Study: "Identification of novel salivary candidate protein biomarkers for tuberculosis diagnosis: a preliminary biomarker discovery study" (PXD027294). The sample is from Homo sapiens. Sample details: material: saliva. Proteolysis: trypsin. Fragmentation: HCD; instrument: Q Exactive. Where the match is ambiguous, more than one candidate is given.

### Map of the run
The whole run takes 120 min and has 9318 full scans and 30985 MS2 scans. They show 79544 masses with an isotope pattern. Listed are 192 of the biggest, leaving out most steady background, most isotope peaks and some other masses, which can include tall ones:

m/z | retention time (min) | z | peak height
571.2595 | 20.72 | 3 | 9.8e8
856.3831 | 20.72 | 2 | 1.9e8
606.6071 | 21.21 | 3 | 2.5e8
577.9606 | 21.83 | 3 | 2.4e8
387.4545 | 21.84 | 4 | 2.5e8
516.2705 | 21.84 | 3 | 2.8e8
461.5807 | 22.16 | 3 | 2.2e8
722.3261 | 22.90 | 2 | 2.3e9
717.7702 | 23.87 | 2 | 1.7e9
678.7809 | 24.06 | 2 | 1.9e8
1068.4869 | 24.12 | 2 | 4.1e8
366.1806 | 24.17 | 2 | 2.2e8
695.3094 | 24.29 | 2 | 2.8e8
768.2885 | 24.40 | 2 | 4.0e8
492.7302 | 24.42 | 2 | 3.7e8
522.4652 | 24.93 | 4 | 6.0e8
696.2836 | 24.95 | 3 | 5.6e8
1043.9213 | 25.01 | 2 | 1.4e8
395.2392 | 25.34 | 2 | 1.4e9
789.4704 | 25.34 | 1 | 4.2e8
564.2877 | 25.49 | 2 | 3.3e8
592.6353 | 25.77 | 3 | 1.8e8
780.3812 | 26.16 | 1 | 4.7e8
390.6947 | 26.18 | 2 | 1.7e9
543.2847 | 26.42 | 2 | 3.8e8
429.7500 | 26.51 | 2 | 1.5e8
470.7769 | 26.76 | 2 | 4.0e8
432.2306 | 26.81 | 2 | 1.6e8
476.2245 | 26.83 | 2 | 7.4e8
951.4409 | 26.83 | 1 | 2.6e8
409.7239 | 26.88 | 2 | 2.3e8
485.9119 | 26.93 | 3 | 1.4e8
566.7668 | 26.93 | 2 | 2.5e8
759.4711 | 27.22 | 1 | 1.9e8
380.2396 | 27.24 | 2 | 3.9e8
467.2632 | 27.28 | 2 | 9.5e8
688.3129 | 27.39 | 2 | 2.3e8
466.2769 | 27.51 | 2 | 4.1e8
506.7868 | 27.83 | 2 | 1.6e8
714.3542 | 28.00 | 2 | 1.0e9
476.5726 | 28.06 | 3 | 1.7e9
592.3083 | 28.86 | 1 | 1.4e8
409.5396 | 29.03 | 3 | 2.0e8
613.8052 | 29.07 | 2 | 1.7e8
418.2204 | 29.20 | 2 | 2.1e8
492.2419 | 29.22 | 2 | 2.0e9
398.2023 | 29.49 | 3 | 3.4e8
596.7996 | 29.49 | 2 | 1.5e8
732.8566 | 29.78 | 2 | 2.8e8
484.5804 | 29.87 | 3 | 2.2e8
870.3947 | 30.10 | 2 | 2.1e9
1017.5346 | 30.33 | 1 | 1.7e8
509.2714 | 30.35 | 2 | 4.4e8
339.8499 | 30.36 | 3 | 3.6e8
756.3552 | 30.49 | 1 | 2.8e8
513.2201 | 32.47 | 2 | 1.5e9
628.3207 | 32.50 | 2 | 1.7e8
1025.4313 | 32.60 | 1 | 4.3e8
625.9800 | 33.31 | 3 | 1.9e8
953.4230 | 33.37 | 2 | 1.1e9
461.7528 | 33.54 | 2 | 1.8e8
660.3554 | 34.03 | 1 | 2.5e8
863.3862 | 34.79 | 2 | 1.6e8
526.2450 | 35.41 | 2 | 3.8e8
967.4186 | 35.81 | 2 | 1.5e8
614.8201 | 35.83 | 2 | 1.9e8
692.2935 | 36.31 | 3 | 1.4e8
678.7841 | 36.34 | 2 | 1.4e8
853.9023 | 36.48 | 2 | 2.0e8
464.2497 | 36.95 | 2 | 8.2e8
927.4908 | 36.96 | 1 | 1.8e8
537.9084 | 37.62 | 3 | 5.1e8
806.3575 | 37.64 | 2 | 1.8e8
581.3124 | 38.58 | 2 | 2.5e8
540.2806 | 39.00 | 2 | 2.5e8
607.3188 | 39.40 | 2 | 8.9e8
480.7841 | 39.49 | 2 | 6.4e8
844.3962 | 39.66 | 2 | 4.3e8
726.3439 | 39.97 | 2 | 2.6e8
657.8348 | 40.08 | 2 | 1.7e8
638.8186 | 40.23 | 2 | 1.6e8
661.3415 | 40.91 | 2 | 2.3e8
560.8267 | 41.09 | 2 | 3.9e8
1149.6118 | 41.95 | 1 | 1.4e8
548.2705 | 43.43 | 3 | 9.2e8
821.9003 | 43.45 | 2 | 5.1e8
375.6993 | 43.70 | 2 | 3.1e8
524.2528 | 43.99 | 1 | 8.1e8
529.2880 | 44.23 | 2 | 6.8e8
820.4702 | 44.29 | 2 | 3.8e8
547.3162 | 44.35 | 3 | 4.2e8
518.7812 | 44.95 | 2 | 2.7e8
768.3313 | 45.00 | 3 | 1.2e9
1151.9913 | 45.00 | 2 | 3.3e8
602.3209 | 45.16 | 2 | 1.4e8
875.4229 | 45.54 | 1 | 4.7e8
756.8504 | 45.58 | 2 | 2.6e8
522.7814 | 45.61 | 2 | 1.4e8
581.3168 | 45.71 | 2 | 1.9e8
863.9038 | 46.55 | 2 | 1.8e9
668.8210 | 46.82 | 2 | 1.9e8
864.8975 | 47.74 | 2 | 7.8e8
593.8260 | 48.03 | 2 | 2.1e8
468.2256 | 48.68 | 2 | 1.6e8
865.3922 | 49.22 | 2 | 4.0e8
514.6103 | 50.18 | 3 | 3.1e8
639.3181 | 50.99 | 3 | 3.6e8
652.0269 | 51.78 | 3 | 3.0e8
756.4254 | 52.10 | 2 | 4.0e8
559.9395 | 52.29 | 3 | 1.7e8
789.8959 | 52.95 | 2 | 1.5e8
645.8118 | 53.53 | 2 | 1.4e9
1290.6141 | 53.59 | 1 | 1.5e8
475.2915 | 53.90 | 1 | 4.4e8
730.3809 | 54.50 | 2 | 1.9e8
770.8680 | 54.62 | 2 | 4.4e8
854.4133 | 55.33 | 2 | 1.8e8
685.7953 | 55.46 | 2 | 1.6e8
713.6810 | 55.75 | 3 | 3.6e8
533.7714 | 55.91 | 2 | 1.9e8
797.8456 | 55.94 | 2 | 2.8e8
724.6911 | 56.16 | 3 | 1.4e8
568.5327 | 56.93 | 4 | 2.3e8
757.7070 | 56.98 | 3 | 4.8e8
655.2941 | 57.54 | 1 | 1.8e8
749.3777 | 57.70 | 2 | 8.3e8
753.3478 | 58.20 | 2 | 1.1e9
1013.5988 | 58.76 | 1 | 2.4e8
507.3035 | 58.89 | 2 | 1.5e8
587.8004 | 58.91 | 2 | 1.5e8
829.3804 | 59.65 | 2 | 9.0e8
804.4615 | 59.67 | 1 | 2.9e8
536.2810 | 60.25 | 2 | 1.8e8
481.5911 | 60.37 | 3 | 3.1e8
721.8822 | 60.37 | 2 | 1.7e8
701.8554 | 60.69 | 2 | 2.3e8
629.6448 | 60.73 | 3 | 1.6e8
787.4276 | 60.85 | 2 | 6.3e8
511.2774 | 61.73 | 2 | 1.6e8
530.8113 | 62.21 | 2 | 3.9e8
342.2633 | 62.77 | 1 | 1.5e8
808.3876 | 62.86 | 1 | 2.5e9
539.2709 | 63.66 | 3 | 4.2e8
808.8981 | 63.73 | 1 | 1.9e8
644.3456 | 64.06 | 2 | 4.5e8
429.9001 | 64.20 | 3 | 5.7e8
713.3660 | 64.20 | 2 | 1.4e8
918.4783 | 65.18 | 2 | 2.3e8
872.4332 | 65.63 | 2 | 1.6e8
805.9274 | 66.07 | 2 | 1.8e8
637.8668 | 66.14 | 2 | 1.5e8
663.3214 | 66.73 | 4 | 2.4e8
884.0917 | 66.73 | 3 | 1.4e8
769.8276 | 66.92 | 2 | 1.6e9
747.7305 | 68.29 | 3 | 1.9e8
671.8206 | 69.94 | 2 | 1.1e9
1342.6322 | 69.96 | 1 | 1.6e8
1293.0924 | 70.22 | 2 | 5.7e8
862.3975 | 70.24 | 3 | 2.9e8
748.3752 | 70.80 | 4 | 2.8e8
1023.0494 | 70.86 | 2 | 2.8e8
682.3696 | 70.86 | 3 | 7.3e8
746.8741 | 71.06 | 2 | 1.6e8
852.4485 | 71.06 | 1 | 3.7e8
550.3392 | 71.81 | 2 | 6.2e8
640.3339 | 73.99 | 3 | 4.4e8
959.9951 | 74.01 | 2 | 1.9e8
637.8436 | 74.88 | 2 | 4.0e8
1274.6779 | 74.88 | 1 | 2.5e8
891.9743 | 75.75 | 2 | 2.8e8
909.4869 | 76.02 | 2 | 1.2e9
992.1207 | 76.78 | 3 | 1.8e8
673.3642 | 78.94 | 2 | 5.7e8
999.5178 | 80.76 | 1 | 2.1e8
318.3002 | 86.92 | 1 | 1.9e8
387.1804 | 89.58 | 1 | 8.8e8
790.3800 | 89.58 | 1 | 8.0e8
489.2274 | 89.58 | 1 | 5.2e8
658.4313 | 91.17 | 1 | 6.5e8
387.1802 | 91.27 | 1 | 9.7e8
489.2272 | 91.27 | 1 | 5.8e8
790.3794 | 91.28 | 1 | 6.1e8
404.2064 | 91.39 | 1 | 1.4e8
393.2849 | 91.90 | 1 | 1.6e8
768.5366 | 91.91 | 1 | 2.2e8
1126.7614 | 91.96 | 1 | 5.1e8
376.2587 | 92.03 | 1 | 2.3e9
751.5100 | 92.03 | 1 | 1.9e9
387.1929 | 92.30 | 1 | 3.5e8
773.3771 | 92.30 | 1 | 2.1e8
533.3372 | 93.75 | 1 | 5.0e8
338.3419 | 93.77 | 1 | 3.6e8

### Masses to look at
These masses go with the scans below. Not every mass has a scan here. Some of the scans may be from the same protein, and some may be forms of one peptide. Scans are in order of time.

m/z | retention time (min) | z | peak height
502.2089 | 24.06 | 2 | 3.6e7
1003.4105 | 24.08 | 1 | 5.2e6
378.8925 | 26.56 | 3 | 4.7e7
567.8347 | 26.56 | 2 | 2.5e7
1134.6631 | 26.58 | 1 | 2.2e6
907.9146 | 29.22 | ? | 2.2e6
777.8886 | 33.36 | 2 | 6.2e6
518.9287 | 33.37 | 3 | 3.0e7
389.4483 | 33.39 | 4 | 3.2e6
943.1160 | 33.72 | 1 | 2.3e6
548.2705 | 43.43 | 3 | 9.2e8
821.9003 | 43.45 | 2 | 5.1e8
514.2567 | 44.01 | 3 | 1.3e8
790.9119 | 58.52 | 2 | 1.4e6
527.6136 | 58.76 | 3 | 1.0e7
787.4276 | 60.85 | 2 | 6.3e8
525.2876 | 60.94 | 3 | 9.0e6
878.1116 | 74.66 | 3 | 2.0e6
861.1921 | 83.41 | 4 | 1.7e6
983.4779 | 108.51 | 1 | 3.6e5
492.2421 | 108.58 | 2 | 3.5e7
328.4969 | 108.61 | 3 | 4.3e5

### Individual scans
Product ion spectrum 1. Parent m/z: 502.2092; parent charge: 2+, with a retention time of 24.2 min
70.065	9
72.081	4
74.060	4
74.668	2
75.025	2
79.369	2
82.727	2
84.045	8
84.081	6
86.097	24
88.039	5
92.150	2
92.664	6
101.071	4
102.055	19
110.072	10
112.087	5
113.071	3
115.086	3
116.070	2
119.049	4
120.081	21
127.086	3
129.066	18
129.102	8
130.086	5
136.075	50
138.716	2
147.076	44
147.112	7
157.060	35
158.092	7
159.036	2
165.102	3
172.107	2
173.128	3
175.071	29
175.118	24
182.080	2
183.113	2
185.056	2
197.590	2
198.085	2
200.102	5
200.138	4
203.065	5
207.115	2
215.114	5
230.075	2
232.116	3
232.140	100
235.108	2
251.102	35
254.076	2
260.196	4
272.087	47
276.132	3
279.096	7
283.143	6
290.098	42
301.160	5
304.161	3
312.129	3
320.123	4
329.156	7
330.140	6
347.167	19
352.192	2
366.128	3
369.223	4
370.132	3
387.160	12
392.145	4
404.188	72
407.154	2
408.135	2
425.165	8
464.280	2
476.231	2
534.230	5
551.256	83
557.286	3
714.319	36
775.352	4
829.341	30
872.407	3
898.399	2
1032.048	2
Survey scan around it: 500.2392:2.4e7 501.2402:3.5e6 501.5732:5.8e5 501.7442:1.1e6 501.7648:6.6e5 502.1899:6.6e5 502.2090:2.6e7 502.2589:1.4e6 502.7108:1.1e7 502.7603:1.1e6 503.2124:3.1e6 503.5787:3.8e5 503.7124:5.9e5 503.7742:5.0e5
Leading candidate: SSDYFGN[Deamidated]GR
Match confidence: 0.99
Annotated peaks:
232.140  y(2)
551.256  y(5)
404.188  y(4)
136.075  Y immonium
272.087  b(3)-H2O
147.076  a(2)
290.098  b(3)
714.319  y(6)
157.060  b(2)-H2O
251.102  internal DY-CO
829.341  y(7)
175.071  b(2)
175.118  y(1)
120.081  F immonium
347.167  y(3)
387.160  y(4)-NH3
158.092  y(1)-NH3
329.156  y(3)-H2O
279.096  internal DY
330.140  y(3)-NH3
203.065  internal SD
88.039  D immonium
112.087  R-NH3 immonium
215.114  y(2)-NH3
534.230  y(5)-NH3
320.123  internal FGN[Deamidated]
366.128  internal SDY
276.132  y(5)++
185.056  internal SD-H2O
230.075  internal GN[Deamidated]G

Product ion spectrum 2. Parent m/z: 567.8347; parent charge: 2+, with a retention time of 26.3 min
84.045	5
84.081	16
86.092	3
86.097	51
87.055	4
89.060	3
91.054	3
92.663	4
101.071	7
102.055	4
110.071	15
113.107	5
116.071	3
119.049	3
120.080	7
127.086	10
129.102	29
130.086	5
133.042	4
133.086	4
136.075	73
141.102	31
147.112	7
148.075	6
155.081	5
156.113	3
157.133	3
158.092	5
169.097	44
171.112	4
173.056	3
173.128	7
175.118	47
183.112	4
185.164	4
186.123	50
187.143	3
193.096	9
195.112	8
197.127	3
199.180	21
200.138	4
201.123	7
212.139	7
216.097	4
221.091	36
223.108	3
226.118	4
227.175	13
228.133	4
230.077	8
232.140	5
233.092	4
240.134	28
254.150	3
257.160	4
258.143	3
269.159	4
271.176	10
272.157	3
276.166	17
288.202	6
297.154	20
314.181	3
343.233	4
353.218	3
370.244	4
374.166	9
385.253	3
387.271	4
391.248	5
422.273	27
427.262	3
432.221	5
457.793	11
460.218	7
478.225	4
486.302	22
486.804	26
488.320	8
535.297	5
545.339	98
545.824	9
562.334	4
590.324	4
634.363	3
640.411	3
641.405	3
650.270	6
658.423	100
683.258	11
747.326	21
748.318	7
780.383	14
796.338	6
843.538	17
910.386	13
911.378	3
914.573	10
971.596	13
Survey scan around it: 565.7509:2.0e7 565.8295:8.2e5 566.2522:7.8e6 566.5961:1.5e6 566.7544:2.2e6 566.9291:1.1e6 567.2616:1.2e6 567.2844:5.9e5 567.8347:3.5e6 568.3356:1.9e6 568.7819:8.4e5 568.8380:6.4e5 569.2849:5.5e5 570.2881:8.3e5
Leading candidate: YGAK[Carbamidomethyl]LGTVIR
Match confidence: 0.90
Annotated peaks:
658.423  y(6)
545.339  y(5)
136.075  Y immonium
86.097  L/I immonium
175.118  y(1)
221.091  b(2)
240.134  internal GTV-H2O
422.273  y(7)++
486.804  y(9)++ isotope
486.302  y(9)++
843.538  y(7)
971.596  y(9)
457.793  y(8)++
271.176  y(2)-NH3
914.573  y(8)
193.096  a(2)
488.320  y(4)
173.128  internal TV-CO
201.123  internal TV
460.218  b(4)-NH3
288.202  y(2)
158.092  y(1)-NH3
257.160  internal AK[Carbamidomethyl]
590.324  b(5)
370.244  y(3)-NH3
171.112  internal LG
387.271  y(3)
562.334  a(5)
183.112  internal TV-H2O
314.181  internal GAK[Carbamidomethyl]
640.411  y(6)-H2O
258.143  internal GTV
427.262  internal GAK[Carbamidomethyl]L

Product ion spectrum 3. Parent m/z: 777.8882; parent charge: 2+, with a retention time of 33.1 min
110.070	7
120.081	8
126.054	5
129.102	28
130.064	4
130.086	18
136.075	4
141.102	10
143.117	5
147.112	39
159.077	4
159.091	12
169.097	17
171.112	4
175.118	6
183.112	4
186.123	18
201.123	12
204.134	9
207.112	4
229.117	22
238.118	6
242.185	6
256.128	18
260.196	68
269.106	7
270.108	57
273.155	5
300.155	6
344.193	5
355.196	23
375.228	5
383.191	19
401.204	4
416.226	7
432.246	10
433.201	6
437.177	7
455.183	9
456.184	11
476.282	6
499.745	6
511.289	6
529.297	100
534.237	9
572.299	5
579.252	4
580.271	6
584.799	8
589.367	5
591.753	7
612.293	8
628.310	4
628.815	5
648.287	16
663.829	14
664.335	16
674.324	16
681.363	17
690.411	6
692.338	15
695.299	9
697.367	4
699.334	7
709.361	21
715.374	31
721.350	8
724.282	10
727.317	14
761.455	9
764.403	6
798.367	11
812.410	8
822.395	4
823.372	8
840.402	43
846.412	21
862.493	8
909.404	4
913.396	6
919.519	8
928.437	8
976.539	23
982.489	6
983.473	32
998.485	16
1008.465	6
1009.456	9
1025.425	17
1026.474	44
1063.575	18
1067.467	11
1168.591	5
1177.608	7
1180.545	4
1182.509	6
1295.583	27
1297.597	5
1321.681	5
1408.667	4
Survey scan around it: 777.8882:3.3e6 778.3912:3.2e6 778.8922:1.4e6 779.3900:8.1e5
Leading candidate: LDASK[Carbamidomethyl]HMWPGDIK
Match confidence: 0.45
Alternative assignments: IDASK[Carbamidomethyl]HMWPGDIK 0.45
Annotated peaks, assuming the first:
529.297  y(5)
260.196  y(2)
270.108  internal PGD
1026.474  b(8)
840.402  b(7)
147.112  y(1)
983.473  y(8)
715.374  y(6)
129.102  y(1)-H2O
1295.583  b(11)
229.117  b(2)
709.361  b(6)
846.412  y(7)
383.191  internal PGDI
130.086  y(1)-NH3
681.363  a(6)
998.485  a(8)
664.335  y(11)++ isotope
648.287  b(11)++
692.338  b(6)-NH3
663.829  y(11)++
159.091  W immonium
201.123  a(2)
456.184  internal WPGD
432.246  y(4)
1009.456  b(8)-NH3
455.183  internal HMW
823.372  b(7)-NH3
584.799  y(9)++
721.350  y(12)++
812.410  a(7)
110.070  H immonium
269.106  internal HM
511.289  y(5)-H2O
300.155  b(3)
242.185  y(2)-H2O
1008.465  b(8)-H2O
375.228  y(3)
273.155  internal SK[Carbamidomethyl]
572.299  b(5)
344.193  internal ASK[Carbamidomethyl]
628.815  y(10)++ isotope
1168.591  y(9)
1180.545  b(10)
697.367  y(6)-H2O
1408.667  b(12)
822.395  b(7)-H2O
159.077  internal AS
628.310  y(10)++

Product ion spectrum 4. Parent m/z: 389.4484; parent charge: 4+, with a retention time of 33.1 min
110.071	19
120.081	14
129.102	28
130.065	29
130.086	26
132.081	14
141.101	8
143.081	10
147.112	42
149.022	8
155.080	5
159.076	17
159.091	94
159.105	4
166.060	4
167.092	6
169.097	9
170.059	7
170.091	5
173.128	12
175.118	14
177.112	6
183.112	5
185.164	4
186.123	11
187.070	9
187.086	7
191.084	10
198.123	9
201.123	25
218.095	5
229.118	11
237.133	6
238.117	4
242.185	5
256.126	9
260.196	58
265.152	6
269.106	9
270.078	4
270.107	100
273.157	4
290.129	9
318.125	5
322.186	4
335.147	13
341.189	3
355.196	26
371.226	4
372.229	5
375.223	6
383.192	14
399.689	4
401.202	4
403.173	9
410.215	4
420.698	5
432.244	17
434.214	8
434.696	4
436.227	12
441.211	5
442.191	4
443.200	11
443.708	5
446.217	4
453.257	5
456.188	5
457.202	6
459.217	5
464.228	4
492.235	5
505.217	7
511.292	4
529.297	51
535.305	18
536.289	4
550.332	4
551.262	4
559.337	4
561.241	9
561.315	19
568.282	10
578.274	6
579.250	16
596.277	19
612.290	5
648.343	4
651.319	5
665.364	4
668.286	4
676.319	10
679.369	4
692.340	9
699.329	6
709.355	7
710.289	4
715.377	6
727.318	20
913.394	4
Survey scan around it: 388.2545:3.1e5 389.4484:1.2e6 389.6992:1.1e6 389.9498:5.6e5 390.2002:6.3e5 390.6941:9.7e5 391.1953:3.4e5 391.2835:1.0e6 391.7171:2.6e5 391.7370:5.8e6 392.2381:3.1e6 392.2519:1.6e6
Leading candidate: LDASK[Carbamidomethyl]HMWPGDIK
Match confidence: 0.30
Alternative assignments: IDASK[Carbamidomethyl]HMWPGDIK 0.30; LDASKH[Carbamidomethyl]MWPGDIK 0.10
Annotated peaks, assuming the first:
270.107  internal PGD
159.091  W immonium
260.196  y(2)
529.297  y(5)
147.112  y(1)
129.102  y(1)-H2O
130.086  y(1)-NH3
201.123  a(2)
110.071  H immonium
432.244  y(4)
383.192  internal PGDI
229.118  b(2)
692.340  b(6)-NH3
709.355  b(6)
375.223  y(3)
265.152  y(5)++
715.377  y(6)
459.217  internal DASK[Carbamidomethyl]
242.185  y(2)-H2O
456.188  internal WPGD
410.215  internal SK[Carbamidomethyl]H

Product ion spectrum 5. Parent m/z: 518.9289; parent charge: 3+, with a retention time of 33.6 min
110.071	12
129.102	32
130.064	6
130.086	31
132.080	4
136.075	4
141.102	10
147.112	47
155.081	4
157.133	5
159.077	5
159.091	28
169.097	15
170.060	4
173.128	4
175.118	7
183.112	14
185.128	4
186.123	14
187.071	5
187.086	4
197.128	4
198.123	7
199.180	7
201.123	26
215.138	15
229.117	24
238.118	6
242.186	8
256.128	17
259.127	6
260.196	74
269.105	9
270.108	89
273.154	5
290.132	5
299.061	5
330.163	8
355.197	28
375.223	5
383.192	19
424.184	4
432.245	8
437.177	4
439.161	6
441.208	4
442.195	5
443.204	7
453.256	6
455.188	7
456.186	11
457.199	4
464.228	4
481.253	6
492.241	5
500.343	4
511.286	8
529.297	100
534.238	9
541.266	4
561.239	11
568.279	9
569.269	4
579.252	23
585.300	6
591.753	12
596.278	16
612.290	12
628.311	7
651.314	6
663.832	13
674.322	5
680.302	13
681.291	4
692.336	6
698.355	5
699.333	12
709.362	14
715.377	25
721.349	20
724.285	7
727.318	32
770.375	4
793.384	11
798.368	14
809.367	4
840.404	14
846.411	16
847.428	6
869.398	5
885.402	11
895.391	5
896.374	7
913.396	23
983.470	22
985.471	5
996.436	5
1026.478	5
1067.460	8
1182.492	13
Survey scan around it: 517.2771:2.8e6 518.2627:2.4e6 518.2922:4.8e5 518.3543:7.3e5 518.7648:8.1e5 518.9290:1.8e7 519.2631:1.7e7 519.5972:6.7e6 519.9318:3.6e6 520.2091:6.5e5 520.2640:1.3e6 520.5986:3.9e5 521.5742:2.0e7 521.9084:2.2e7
Leading candidate: LDASK[Carbamidomethyl]HMWPGDIK
Match confidence: 0.35
Alternative assignments: IDASK[Carbamidomethyl]HMWPGDIK 0.35
Annotated peaks, assuming the first:
529.297  y(5)
270.108  internal PGD
260.196  y(2)
147.112  y(1)
129.102  y(1)-H2O
130.086  y(1)-NH3
159.091  W immonium
201.123  a(2)
715.377  y(6)
229.117  b(2)
983.470  y(8)
721.349  y(12)++
383.192  internal PGDI
846.411  y(7)
840.404  b(7)
709.362  b(6)
663.832  y(11)++
110.071  H immonium
456.186  internal WPGD
269.105  internal HM
242.186  y(2)-H2O
432.245  y(4)
511.286  y(5)-H2O
455.188  internal HMW
628.311  y(10)++
481.253  internal ASK[Carbamidomethyl]H
692.336  b(6)-NH3
698.355  y(6)-NH3
1026.478  b(8)
375.223  y(3)
187.071  internal DA
492.241  y(8)++
159.077  internal AS
273.154  internal SK[Carbamidomethyl]
155.081  internal PG

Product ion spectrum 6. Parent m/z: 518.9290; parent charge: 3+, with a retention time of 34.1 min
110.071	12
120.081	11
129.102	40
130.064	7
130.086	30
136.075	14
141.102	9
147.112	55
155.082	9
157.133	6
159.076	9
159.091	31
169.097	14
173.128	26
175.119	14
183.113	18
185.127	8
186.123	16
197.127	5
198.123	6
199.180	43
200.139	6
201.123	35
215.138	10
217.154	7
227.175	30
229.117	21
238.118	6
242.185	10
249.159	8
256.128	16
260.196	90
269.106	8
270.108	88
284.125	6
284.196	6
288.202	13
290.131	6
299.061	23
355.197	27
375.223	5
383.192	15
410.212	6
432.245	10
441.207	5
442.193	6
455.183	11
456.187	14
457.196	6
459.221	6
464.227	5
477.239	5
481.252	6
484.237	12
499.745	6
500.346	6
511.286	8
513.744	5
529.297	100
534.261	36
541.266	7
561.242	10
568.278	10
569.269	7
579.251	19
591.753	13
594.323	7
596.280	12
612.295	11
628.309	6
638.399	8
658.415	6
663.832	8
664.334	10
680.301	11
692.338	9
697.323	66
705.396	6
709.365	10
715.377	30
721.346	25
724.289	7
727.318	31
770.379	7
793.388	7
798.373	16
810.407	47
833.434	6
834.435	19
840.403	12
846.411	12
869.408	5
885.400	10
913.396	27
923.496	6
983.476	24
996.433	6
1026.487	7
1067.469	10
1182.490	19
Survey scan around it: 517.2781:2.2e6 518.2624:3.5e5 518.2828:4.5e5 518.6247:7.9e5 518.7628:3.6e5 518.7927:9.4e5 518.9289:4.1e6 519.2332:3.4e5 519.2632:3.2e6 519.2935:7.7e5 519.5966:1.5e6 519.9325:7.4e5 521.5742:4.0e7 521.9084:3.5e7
Leading candidate: LDASK[Carbamidomethyl]HMWPGDIK
Match confidence: 0.35
Alternative assignments: IDASK[Carbamidomethyl]HMWPGDIK 0.35
Annotated peaks, assuming the first:
529.297  y(5)
260.196  y(2)
270.108  internal PGD
147.112  y(1)
129.102  y(1)-H2O
201.123  a(2)
159.091  W immonium
130.086  y(1)-NH3
715.377  y(6)
721.346  y(12)++
983.476  y(8)
229.117  b(2)
383.192  internal PGDI
456.187  internal WPGD
840.403  b(7)
846.411  y(7)
110.071  H immonium
455.183  internal HMW
432.245  y(4)
664.334  y(11)++ isotope
242.185  y(2)-H2O
709.365  b(6)
692.338  b(6)-NH3
663.832  y(11)++
511.286  y(5)-H2O
1026.487  b(8)
481.252  internal ASK[Carbamidomethyl]H
459.221  internal DASK[Carbamidomethyl]
410.212  internal SK[Carbamidomethyl]H
628.309  y(10)++
513.744  b(8)++
375.223  y(3)

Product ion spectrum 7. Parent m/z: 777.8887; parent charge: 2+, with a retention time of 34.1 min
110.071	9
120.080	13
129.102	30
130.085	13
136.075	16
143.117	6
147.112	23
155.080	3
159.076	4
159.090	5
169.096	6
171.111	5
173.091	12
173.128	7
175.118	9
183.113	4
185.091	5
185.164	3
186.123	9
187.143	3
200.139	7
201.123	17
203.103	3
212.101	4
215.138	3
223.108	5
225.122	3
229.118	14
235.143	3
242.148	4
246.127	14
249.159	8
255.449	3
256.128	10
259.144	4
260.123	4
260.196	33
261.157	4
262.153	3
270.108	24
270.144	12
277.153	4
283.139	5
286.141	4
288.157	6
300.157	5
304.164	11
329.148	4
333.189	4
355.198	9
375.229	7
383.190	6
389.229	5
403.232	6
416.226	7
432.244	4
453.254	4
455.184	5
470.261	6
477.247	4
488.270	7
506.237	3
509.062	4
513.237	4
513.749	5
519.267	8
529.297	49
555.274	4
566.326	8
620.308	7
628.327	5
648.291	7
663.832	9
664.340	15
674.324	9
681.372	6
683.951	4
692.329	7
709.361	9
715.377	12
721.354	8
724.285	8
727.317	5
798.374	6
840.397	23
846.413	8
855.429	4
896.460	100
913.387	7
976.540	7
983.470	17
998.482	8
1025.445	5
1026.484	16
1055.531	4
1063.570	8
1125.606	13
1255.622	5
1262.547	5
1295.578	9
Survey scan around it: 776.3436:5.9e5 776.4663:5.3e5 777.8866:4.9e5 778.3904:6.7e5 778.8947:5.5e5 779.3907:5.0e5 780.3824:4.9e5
Leading candidate: LDASK[Carbamidomethyl]HMWPGDIK
Match confidence: 0.35
Alternative assignments: IDASK[Carbamidomethyl]HMWPGDIK 0.35
Annotated peaks, assuming the first:
529.297  y(5)
260.196  y(2)
129.102  y(1)-H2O
270.108  internal PGD
840.397  b(7)
147.112  y(1)
201.123  a(2)
983.470  y(8)
1026.484  b(8)
229.118  b(2)
130.085  y(1)-NH3
715.377  y(6)
1295.578  b(11)
663.832  y(11)++
709.361  b(6)
110.071  H immonium
998.482  a(8)
846.413  y(7)
721.354  y(12)++
648.291  b(11)++
375.229  y(3)
692.329  b(6)-NH3
383.190  internal PGDI
455.184  internal HMW
159.090  W immonium
513.749  b(8)++
300.157  b(3)
1255.622  y(10)
555.274  b(5)-NH3
286.141  internal GDI
432.244  y(4)

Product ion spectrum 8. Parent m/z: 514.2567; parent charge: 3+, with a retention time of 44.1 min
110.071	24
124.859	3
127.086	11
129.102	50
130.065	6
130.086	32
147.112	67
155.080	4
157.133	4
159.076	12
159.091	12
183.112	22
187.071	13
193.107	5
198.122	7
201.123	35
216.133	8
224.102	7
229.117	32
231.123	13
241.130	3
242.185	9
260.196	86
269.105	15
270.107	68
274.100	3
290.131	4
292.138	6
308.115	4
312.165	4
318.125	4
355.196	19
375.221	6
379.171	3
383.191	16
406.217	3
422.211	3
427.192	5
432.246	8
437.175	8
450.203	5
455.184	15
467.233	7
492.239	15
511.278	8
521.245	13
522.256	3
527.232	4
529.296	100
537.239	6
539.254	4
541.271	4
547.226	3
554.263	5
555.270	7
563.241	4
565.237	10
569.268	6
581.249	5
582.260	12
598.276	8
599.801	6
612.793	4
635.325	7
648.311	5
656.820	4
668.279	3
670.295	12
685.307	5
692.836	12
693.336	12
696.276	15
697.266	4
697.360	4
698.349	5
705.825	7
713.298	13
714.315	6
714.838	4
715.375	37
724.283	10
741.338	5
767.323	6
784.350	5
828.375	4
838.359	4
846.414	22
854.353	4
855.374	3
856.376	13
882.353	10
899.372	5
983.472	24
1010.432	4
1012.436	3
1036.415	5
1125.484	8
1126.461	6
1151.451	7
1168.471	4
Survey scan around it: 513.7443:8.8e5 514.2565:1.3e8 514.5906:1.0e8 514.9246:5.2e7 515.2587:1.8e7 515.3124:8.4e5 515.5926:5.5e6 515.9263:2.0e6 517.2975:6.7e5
Leading candidate: LDASK[Carbamyl]HMWPGDIK
Match confidence: 0.40
Alternative assignments: [Carbamyl]-LDASKHMWPGDIK 0.20; [Carbamyl]-IDASKHMWPGDIK 0.20
Annotated peaks, assuming the first:
529.296  y(5)
260.196  y(2)
270.107  internal PGD
147.112  y(1)
129.102  y(1)-H2O
715.375  y(6)
201.123  a(2)
229.117  b(2)
130.086  y(1)-NH3
110.071  H immonium
983.472  y(8)
846.414  y(7)
383.191  internal PGDI
455.184  internal HMW
269.105  internal HM
492.239  y(8)++
187.071  internal DA
159.091  W immonium
159.076  internal AS
127.086  internal PG-CO
242.185  y(2)-H2O
432.246  y(4)
705.825  y(12)-NH3++
467.233  internal ASK[Carbamyl]H
375.221  y(3)
648.311  y(11)-NH3++
698.349  y(6)-NH3
697.360  y(6)-H2O
612.793  y(10)-NH3++
656.820  y(11)++
318.125  internal MW
290.131  internal MW-CO
155.080  internal PG
274.100  internal DAS

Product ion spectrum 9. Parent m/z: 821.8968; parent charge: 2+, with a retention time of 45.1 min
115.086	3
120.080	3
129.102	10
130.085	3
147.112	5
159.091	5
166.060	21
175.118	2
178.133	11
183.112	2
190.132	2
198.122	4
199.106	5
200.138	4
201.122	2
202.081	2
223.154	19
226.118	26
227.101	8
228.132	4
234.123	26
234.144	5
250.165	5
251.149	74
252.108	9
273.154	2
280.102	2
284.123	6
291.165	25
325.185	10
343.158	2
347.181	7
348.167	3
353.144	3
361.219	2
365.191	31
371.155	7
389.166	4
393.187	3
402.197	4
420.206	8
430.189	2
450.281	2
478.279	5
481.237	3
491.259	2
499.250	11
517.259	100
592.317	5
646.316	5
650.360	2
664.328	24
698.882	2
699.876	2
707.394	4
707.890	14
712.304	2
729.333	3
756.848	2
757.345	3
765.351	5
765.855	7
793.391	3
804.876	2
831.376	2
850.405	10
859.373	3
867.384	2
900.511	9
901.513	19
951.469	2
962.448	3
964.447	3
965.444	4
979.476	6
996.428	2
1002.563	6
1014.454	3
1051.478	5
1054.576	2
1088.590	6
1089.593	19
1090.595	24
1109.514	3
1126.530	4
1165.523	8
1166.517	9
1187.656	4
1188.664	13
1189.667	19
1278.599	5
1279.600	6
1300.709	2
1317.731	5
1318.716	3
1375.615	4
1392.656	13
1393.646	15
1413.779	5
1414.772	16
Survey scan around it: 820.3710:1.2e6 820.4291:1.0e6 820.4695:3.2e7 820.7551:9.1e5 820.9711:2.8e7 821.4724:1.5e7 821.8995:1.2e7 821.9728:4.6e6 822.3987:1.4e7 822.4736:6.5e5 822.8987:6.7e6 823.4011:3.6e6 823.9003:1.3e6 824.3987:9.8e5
Leading candidate: LHNLNSNWFPEGSK
Match confidence: 0.90
Annotated peaks:
517.259  y(5)
251.149  b(2)
365.191  b(3)
291.165  y(3)
664.328  y(6)
223.154  a(2)
1392.656  y(12)
499.250  y(5)-H2O
129.102  y(1)-H2O
850.405  y(7)
1166.517  y(10) isotope
252.108  internal HN
420.206  y(4)
1165.523  y(10)
227.101  internal PE
347.181  b(3)-H2O
765.855  y(13)++ isotope
371.155  internal PEGS
284.123  internal PEG
979.476  b(8)
1279.600  y(11) isotope
159.091  W immonium
478.279  b(4)
1278.599  y(11)
234.144  y(2)
199.106  internal PE-CO
646.316  y(6)-H2O
1051.478  y(9)
592.317  b(5)
147.112  y(1)
765.351  y(13)++
1375.615  y(12)-NH3
200.138  internal NL-CO
1126.530  b(9)
965.444  y(8) isotope
402.197  y(4)-H2O
228.132  internal NL
481.237  b(8)-H2O++
964.447  y(8)
962.448  b(8)-NH3
1109.514  b(9)-NH3
348.167  b(3)-NH3
793.391  b(7)
757.345  y(13)-NH3++ isotope
120.080  F immonium
130.085  y(1)-NH3
450.281  a(4)
202.081  internal NS
756.848  y(13)-NH3++
951.469  a(8)
273.154  y(3)-H2O

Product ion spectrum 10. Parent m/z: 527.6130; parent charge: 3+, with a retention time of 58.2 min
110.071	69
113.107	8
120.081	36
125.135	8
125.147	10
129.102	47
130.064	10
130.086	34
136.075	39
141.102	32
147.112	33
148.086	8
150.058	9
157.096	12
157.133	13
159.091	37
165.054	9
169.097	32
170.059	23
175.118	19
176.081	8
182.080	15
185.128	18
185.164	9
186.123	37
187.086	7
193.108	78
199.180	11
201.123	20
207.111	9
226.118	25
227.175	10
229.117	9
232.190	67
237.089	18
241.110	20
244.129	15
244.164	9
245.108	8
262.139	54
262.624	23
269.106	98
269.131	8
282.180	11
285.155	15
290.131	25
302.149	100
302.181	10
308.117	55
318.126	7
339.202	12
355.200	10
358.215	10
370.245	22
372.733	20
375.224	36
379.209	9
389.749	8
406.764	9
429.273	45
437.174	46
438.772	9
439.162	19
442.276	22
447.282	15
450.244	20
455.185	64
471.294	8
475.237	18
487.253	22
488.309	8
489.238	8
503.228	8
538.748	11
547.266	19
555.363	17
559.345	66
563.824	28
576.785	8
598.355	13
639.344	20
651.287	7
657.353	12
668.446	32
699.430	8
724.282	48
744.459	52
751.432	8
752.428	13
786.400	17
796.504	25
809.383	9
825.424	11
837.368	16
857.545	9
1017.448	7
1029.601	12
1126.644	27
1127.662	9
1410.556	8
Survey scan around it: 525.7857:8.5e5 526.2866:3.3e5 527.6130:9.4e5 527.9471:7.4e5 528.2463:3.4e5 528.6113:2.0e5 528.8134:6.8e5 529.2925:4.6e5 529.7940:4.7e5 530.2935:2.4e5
Leading candidate: HMWPGDIK[Carbamidomethyl]AILDK
Match confidence: 0.90
Annotated peaks:
269.106  b(2)
110.071  H immonium
559.345  y(5)
455.185  b(3)
262.139  y(2)
744.459  y(6)
724.282  b(6)
129.102  y(1)-H2O
437.174  b(3)-H2O
429.273  y(7)++
159.091  W immonium
375.224  y(3)
130.086  y(1)-NH3
147.112  y(1)
563.824  y(10)++
1126.644  y(10)
370.245  internal IK[Carbamidomethyl]A
639.344  internal PGDIK[Carbamidomethyl]A
241.110  a(2)
372.733  y(6)++
547.266  b(9)++
837.368  b(7)
244.129  y(2)-H2O
1029.601  y(9)
538.748  b(9)-NH3++
857.545  y(7)
503.228  b(8)-NH3++
488.309  y(4)

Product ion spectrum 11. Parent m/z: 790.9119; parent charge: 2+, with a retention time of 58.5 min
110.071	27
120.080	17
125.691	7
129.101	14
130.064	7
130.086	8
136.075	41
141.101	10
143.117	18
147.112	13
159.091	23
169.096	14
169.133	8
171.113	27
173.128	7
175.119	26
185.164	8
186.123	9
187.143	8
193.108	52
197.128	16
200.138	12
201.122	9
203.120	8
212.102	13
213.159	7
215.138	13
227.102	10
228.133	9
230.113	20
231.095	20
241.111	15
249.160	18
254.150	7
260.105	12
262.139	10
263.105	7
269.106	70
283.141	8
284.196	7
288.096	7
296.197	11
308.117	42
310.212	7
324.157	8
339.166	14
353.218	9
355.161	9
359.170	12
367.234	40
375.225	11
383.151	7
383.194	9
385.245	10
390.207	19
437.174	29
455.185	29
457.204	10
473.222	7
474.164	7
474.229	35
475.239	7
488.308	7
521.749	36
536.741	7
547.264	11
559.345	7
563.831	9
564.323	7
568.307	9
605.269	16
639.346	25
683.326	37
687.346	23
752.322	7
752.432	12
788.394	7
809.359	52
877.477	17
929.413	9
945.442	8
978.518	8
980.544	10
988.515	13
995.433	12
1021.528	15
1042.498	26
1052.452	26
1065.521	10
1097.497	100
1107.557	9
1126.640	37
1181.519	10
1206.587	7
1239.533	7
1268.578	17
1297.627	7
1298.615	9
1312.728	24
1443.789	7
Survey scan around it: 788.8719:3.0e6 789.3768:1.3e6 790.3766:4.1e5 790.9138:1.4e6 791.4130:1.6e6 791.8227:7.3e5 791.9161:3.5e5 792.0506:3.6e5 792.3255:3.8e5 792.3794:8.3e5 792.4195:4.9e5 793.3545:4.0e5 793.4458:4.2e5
Same neutral mass as scan 10, at another charge and at about the same time. Recurring here: scan 10's b(9)++, y(1), y(2), y(3), y(4), y(5), y(10) and y(10)++.
Leading candidate: HMWPGDIK[Carbamidomethyl]AILDK
Match confidence: 0.70
Annotated peaks:
269.106  b(2)
1126.640  y(10)
455.185  b(3)
437.174  b(3)-H2O
110.071  H immonium
639.346  internal PGDIK[Carbamidomethyl]A
1312.728  y(11)
159.091  W immonium
241.111  a(2)
129.101  y(1)-H2O
147.112  y(1)
375.225  y(3)
547.264  b(9)++
262.139  y(2)
383.194  internal PGDI
568.307  internal PGDIK[Carbamidomethyl]
563.831  y(10)++
130.086  y(1)-NH3
1443.789  y(12)
559.345  y(5)
488.308  y(4)
1206.587  b(10)

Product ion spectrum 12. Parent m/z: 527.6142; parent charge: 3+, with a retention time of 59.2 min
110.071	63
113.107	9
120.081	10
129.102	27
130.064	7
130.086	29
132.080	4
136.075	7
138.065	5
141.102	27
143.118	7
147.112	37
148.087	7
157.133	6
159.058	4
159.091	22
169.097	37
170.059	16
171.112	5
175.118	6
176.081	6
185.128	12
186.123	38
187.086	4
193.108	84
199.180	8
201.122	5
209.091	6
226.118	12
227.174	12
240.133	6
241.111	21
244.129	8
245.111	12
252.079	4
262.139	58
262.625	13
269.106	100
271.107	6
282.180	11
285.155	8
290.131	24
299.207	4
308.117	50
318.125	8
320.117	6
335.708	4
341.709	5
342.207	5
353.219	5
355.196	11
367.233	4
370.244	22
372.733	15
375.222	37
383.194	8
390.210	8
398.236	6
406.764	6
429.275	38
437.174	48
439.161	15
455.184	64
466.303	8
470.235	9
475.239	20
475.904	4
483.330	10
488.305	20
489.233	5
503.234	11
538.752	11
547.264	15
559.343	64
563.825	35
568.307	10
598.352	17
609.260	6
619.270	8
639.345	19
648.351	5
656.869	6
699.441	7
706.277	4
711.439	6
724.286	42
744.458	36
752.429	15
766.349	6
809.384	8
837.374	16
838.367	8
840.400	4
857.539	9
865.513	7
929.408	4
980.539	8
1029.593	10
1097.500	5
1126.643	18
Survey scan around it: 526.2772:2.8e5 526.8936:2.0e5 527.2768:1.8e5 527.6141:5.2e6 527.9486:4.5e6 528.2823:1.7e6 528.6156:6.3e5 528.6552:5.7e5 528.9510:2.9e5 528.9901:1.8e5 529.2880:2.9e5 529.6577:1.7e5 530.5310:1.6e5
Same precursor as scan 10. Recurring here: scan 10's y(5), y(6), y(6)++, y(7), y(7)++, y(9), y(10) and y(10)++.
Leading candidate: HMWPGDIK[Carbamidomethyl]AILDK
Match confidence: 0.90
Annotated peaks:
269.106  b(2)
559.343  y(5)
455.184  b(3)
110.071  H immonium
262.139  y(2)
437.174  b(3)-H2O
724.286  b(6)
429.275  y(7)++
147.112  y(1)
375.222  y(3)
744.458  y(6)
563.825  y(10)++
130.086  y(1)-NH3
129.102  y(1)-H2O
290.131  internal MW-CO
370.244  internal IK[Carbamidomethyl]A
159.091  W immonium
241.111  a(2)
488.305  y(4)
639.345  internal PGDIK[Carbamidomethyl]A
1126.643  y(10)
837.374  b(7)
547.264  b(9)++
372.733  y(6)++
185.128  internal AI
227.174  internal IL
245.111  y(2)-NH3
538.752  b(9)-NH3++
503.234  b(8)-NH3++
568.307  internal PGDIK[Carbamidomethyl]
1029.593  y(9)
483.330  internal IK[Carbamidomethyl]AI
857.539  y(7)
199.180  internal IL-CO
383.194  internal PGDI
318.125  internal MW
244.129  y(2)-H2O
609.260  b(5)
656.869  y(11)++
157.133  internal AI-CO
648.351  y(11)-NH3++
706.277  b(6)-H2O
299.207  internal IK[Carbamidomethyl]

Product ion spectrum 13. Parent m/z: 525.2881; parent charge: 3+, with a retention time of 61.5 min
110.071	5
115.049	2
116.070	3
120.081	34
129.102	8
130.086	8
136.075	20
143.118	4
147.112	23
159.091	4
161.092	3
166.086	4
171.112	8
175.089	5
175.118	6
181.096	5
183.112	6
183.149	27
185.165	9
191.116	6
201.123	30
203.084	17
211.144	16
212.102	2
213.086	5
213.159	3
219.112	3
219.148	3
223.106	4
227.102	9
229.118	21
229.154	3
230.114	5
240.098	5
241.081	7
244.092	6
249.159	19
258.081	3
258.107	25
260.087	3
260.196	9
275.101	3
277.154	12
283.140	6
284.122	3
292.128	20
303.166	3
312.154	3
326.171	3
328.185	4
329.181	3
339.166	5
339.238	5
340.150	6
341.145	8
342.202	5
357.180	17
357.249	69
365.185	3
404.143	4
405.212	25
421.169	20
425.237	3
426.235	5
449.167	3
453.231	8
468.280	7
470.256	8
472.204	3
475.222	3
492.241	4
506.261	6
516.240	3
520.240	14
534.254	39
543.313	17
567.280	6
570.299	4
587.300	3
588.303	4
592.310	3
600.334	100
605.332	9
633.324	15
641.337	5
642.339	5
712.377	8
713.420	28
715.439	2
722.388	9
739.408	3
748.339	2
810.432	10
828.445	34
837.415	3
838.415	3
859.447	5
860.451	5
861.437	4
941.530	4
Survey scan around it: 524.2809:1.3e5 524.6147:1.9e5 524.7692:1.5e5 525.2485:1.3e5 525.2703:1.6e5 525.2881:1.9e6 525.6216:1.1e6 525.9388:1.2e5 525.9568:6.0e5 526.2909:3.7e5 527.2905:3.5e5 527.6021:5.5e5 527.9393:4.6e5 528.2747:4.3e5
Leading candidate: IYQEVIDLGGEPIK
Match confidence: 0.99
Annotated peaks:
600.334  y(6)
357.249  y(3)
534.254  b(4)
828.445  y(8)
201.123  internal EV-CO
713.420  y(7)
183.149  internal PI-CO
405.212  b(3)
258.107  internal QE
147.112  y(1)
229.118  internal EV
292.128  internal YQ
136.075  Y immonium
421.169  internal YQE
249.159  a(2)
543.313  y(5)
211.144  internal PI
633.324  b(5)
520.240  internal YQEV
277.154  b(2)
810.432  y(8)-H2O
185.165  internal VI-CO
605.332  a(5)
227.102  internal EP
260.196  y(2)
130.086  y(1)-NH3
341.145  internal GGEP
129.102  y(1)-H2O
171.112  internal LG
468.280  y(4)-H2O
506.261  a(4)
244.092  internal GGE
339.238  y(3)-H2O
230.114  internal QE-CO
240.098  internal QE-H2O
342.202  internal EVI
143.118  internal LG-CO
941.530  y(9)
861.437  b(7)
328.185  internal VID
284.122  internal GEP
213.159  internal VI
516.240  b(4)-H2O
115.049  internal GG

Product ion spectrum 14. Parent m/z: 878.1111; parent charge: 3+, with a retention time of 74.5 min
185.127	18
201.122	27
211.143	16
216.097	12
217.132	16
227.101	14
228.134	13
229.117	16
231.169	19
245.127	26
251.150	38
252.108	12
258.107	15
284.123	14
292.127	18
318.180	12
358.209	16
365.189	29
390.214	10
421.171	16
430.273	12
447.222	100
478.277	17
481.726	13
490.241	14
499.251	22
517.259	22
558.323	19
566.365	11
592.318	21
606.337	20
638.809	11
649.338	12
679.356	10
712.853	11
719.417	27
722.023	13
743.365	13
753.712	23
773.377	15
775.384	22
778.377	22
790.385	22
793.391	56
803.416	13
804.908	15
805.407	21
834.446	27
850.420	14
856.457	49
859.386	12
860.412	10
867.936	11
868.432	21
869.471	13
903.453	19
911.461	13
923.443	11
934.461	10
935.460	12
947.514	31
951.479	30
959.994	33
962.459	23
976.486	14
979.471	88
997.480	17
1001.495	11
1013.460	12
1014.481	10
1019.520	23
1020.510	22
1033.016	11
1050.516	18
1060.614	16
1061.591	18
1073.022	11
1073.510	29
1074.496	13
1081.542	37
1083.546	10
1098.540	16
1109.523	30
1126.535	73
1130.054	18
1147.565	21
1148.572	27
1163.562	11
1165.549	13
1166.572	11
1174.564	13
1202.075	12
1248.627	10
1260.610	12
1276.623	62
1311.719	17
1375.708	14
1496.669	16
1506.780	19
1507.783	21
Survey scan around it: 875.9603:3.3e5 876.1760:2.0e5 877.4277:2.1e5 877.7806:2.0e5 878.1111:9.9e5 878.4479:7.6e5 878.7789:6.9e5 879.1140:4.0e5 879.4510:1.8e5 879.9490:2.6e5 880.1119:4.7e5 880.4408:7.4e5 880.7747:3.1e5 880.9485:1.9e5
Compared with scan 9, this peptide measures about 989.53 Da heavier. Shared peaks include scan 9's b(2), b(3), b(4), b(5), b(7), b(8) and b(9). Shifted by that mass: that scan's y(5) to 1506.780 (y(13) here).
Leading candidate: LHNLNSNWFPEGSKPFIYQEVI
Match confidence: 0.99
Annotated peaks:
979.471  b(8)
1126.535  b(9)
793.391  b(7)
251.150  b(2)
1109.523  b(9)-NH3
951.479  a(8)
365.189  b(3)
962.459  b(8)-NH3
775.384  b(7)-H2O
499.251  internal PEGSK
778.377  internal PFIYQE
1507.783  y(13) isotope
592.318  b(5)
231.169  y(2)
1506.780  y(13)
478.277  b(4)
1496.669  b(13)
1098.540  a(9)
358.209  internal PFI
421.171  internal YQE
284.123  internal PEG
490.241  b(8)++
481.726  b(8)-NH3++
911.461  y(15)-H2O++
1073.022  b(18)++
679.356  b(6)

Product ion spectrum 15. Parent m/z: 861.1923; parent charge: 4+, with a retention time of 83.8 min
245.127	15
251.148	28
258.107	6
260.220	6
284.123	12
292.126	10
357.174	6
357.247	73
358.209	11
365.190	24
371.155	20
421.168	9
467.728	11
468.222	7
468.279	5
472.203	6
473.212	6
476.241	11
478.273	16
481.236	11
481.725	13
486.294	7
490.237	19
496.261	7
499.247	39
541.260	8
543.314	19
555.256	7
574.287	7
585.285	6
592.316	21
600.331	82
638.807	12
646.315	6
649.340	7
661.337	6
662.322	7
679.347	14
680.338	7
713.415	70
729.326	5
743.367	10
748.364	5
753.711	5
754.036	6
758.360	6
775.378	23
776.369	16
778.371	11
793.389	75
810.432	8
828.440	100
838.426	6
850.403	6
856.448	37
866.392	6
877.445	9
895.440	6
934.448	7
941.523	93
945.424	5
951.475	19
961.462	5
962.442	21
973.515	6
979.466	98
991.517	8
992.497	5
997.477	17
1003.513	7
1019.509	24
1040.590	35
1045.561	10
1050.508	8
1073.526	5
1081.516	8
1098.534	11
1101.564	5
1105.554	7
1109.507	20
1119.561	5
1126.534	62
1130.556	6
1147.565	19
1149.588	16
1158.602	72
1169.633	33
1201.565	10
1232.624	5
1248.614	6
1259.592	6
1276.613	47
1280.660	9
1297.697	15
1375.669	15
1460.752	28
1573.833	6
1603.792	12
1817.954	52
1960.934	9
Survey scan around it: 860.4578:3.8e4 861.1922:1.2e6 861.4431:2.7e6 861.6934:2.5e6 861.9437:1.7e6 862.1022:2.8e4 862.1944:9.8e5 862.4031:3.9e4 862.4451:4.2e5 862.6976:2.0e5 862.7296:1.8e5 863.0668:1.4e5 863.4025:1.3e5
Against scan 14, the neutral mass is about 809.43 Da heavier. Shared peaks include that scan's b(3), b(4), b(5), b(6), b(7), b(8), b(8)++ and b(9). Shifted by that mass: scan 14's y(2) to 1040.590 (y(10) here).
Leading candidate: LHNLNSNWFPEGSKPFIYQEVIDLGGEPIK
Match confidence: 0.99
Annotated peaks:
828.440  y(8)
979.466  b(8)
941.523  y(9)
600.331  y(6)
793.389  b(7)
357.247  y(3)
1158.602  y(21)++
713.415  y(7)
1126.534  b(9)
1817.954  y(16)
499.247  internal PEGSK
1040.590  y(10)
1169.633  y(11)
251.148  b(2)
1460.752  y(13)
365.190  b(3)
775.378  b(7)-H2O
592.316  b(5)
962.442  b(8)-NH3
1109.507  b(9)-NH3
371.155  internal PEGS
490.237  b(8)++
543.314  y(5)
951.475  a(8)
776.369  b(7)-NH3
478.273  b(4)
1149.588  y(21)-H2O++
1297.697  y(12)
245.127  internal FP
679.347  b(6)
481.725  b(8)-NH3++
284.123  internal PEG
358.209  internal PFI
778.371  internal PFIYQE
1098.534  a(9)
481.236  b(8)-H2O++
292.126  internal YQ
1045.561  y(19)++
1201.565  b(20)++
1280.660  y(12)-NH3
421.168  internal YQE
810.432  y(8)-H2O
662.322  b(6)-NH3
555.256  b(9)-NH3++
258.107  internal QE
661.337  b(17)+++
357.174  internal QEV
1573.833  y(14)
961.462  b(8)-H2O
468.279  y(4)-H2O
1101.564  y(20)-NH3++

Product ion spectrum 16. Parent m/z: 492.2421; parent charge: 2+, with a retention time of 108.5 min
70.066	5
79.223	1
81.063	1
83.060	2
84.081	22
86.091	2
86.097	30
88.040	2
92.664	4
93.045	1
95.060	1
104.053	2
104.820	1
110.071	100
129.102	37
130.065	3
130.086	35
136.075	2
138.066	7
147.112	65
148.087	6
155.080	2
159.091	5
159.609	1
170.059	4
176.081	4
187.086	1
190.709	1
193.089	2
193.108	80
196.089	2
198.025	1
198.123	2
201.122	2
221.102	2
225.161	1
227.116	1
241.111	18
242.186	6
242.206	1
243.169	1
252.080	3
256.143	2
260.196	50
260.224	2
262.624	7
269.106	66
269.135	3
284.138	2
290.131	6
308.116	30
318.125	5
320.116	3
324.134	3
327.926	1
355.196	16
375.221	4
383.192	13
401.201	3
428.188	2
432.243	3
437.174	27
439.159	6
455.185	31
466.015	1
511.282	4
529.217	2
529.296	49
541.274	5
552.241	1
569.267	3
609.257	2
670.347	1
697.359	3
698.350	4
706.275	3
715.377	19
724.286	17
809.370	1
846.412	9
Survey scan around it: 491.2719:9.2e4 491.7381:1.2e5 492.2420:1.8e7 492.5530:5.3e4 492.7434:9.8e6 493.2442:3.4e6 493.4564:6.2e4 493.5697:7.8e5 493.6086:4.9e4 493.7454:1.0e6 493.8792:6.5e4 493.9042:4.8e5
Relative to scan 10, this peptide measures about 597.35 Da lighter. Recurring here: that scan's b(2), b(3), b(6) and y(1). Shifted by that mass: scan 10's y(7) to 260.196 (y(2) here), y(9) to 432.243 (y(4) here), y(10) to 529.296 (y(5) here).
Leading candidate: HMWPGDIK
Match confidence: 0.99
Annotated peaks:
110.071  H immonium
269.106  b(2)
147.112  y(1)
260.196  y(2)
529.296  y(5)
129.102  y(1)-H2O
130.086  y(1)-NH3
455.185  b(3)
86.097  L/I immonium
437.174  b(3)-H2O
84.081  K-NH3 immonium
715.377  y(6)
241.111  a(2)
724.286  b(6)
383.192  internal PGDI
846.412  y(7)
242.186  y(2)-H2O
290.131  internal MW-CO
70.066  P immonium
159.091  W immonium
318.125  internal MW
698.350  y(6)-NH3
375.221  y(3)
511.282  y(5)-H2O
432.243  y(4)
697.359  y(6)-H2O
706.275  b(6)-H2O
609.257  b(5)
155.080  internal PG
284.138  internal WP
256.143  y(5)-H2O++
88.040  D immonium
104.053  M immonium
552.241  b(4)
243.169  y(2)-NH3

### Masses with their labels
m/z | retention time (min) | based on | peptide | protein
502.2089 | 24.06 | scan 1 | SSDYFGN[Deamidated]GR | AMY1A (or a close relative)
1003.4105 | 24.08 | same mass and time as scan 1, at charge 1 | SSDYFGN[Deamidated]GR | AMY1A (or a close relative)
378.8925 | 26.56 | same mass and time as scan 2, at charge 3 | YGAK[Carbamidomethyl]LGTVIR | AMY1A (or a close relative)
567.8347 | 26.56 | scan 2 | YGAK[Carbamidomethyl]LGTVIR | AMY1A (or a close relative)
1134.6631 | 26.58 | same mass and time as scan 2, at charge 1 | YGAK[Carbamidomethyl]LGTVIR | AMY1A (or a close relative)
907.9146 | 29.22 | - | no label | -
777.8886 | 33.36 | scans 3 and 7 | LDASK[Carbamidomethyl]HMWPGDIK (I or L uncertain) | AMY1A (or a close relative)
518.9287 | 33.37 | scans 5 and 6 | LDASK[Carbamidomethyl]HMWPGDIK (only a guess) | AMY1A (or a close relative), if the peptide is right
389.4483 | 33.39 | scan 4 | LDASK[Carbamidomethyl]HMWPGDIK (only a guess) | AMY1A (or a close relative), if the peptide is right
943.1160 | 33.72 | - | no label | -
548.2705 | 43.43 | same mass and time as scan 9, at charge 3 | LHNLNSNWFPEGSK | AMY1A
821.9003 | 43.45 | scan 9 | LHNLNSNWFPEGSK | AMY1A
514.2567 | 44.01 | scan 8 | LDASK[Carbamyl]HMWPGDIK (site uncertain) | AMY1A (or a close relative)
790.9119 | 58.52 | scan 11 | HMWPGDIK[Carbamidomethyl]AILDK (uncertain) | AMY1A (or a close relative), if the peptide is right
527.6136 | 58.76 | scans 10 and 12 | HMWPGDIK[Carbamidomethyl]AILDK | AMY1A (or a close relative)
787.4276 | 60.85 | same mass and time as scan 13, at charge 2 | IYQEVIDLGGEPIK | AMY1A (or a close relative)
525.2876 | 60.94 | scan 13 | IYQEVIDLGGEPIK | AMY1A (or a close relative)
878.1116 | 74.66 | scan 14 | LHNLNSNWFPEGSKPFIYQEVI | AMY1A
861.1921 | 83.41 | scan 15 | LHNLNSNWFPEGSKPFIYQEVIDLGGEPIK | AMY1A
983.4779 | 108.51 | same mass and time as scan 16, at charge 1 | HMWPGDIK | AMY1A (or a close relative)
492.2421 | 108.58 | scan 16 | HMWPGDIK | AMY1A (or a close relative)
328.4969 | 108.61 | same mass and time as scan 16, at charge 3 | HMWPGDIK | AMY1A (or a close relative)

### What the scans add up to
- Scans 1, 2, 3, 8, 9, 10, 12, 13, 14, 15 and 16: 9 peptides of Alpha-amylase 1A (AMY1A, P0DUB6). These scans cover residues 211-267 and 273-282 of its 511 residues. 6 of the peptides could also come from a close relative. Scans 4, 5, 6, 7 and 11 may belong here too.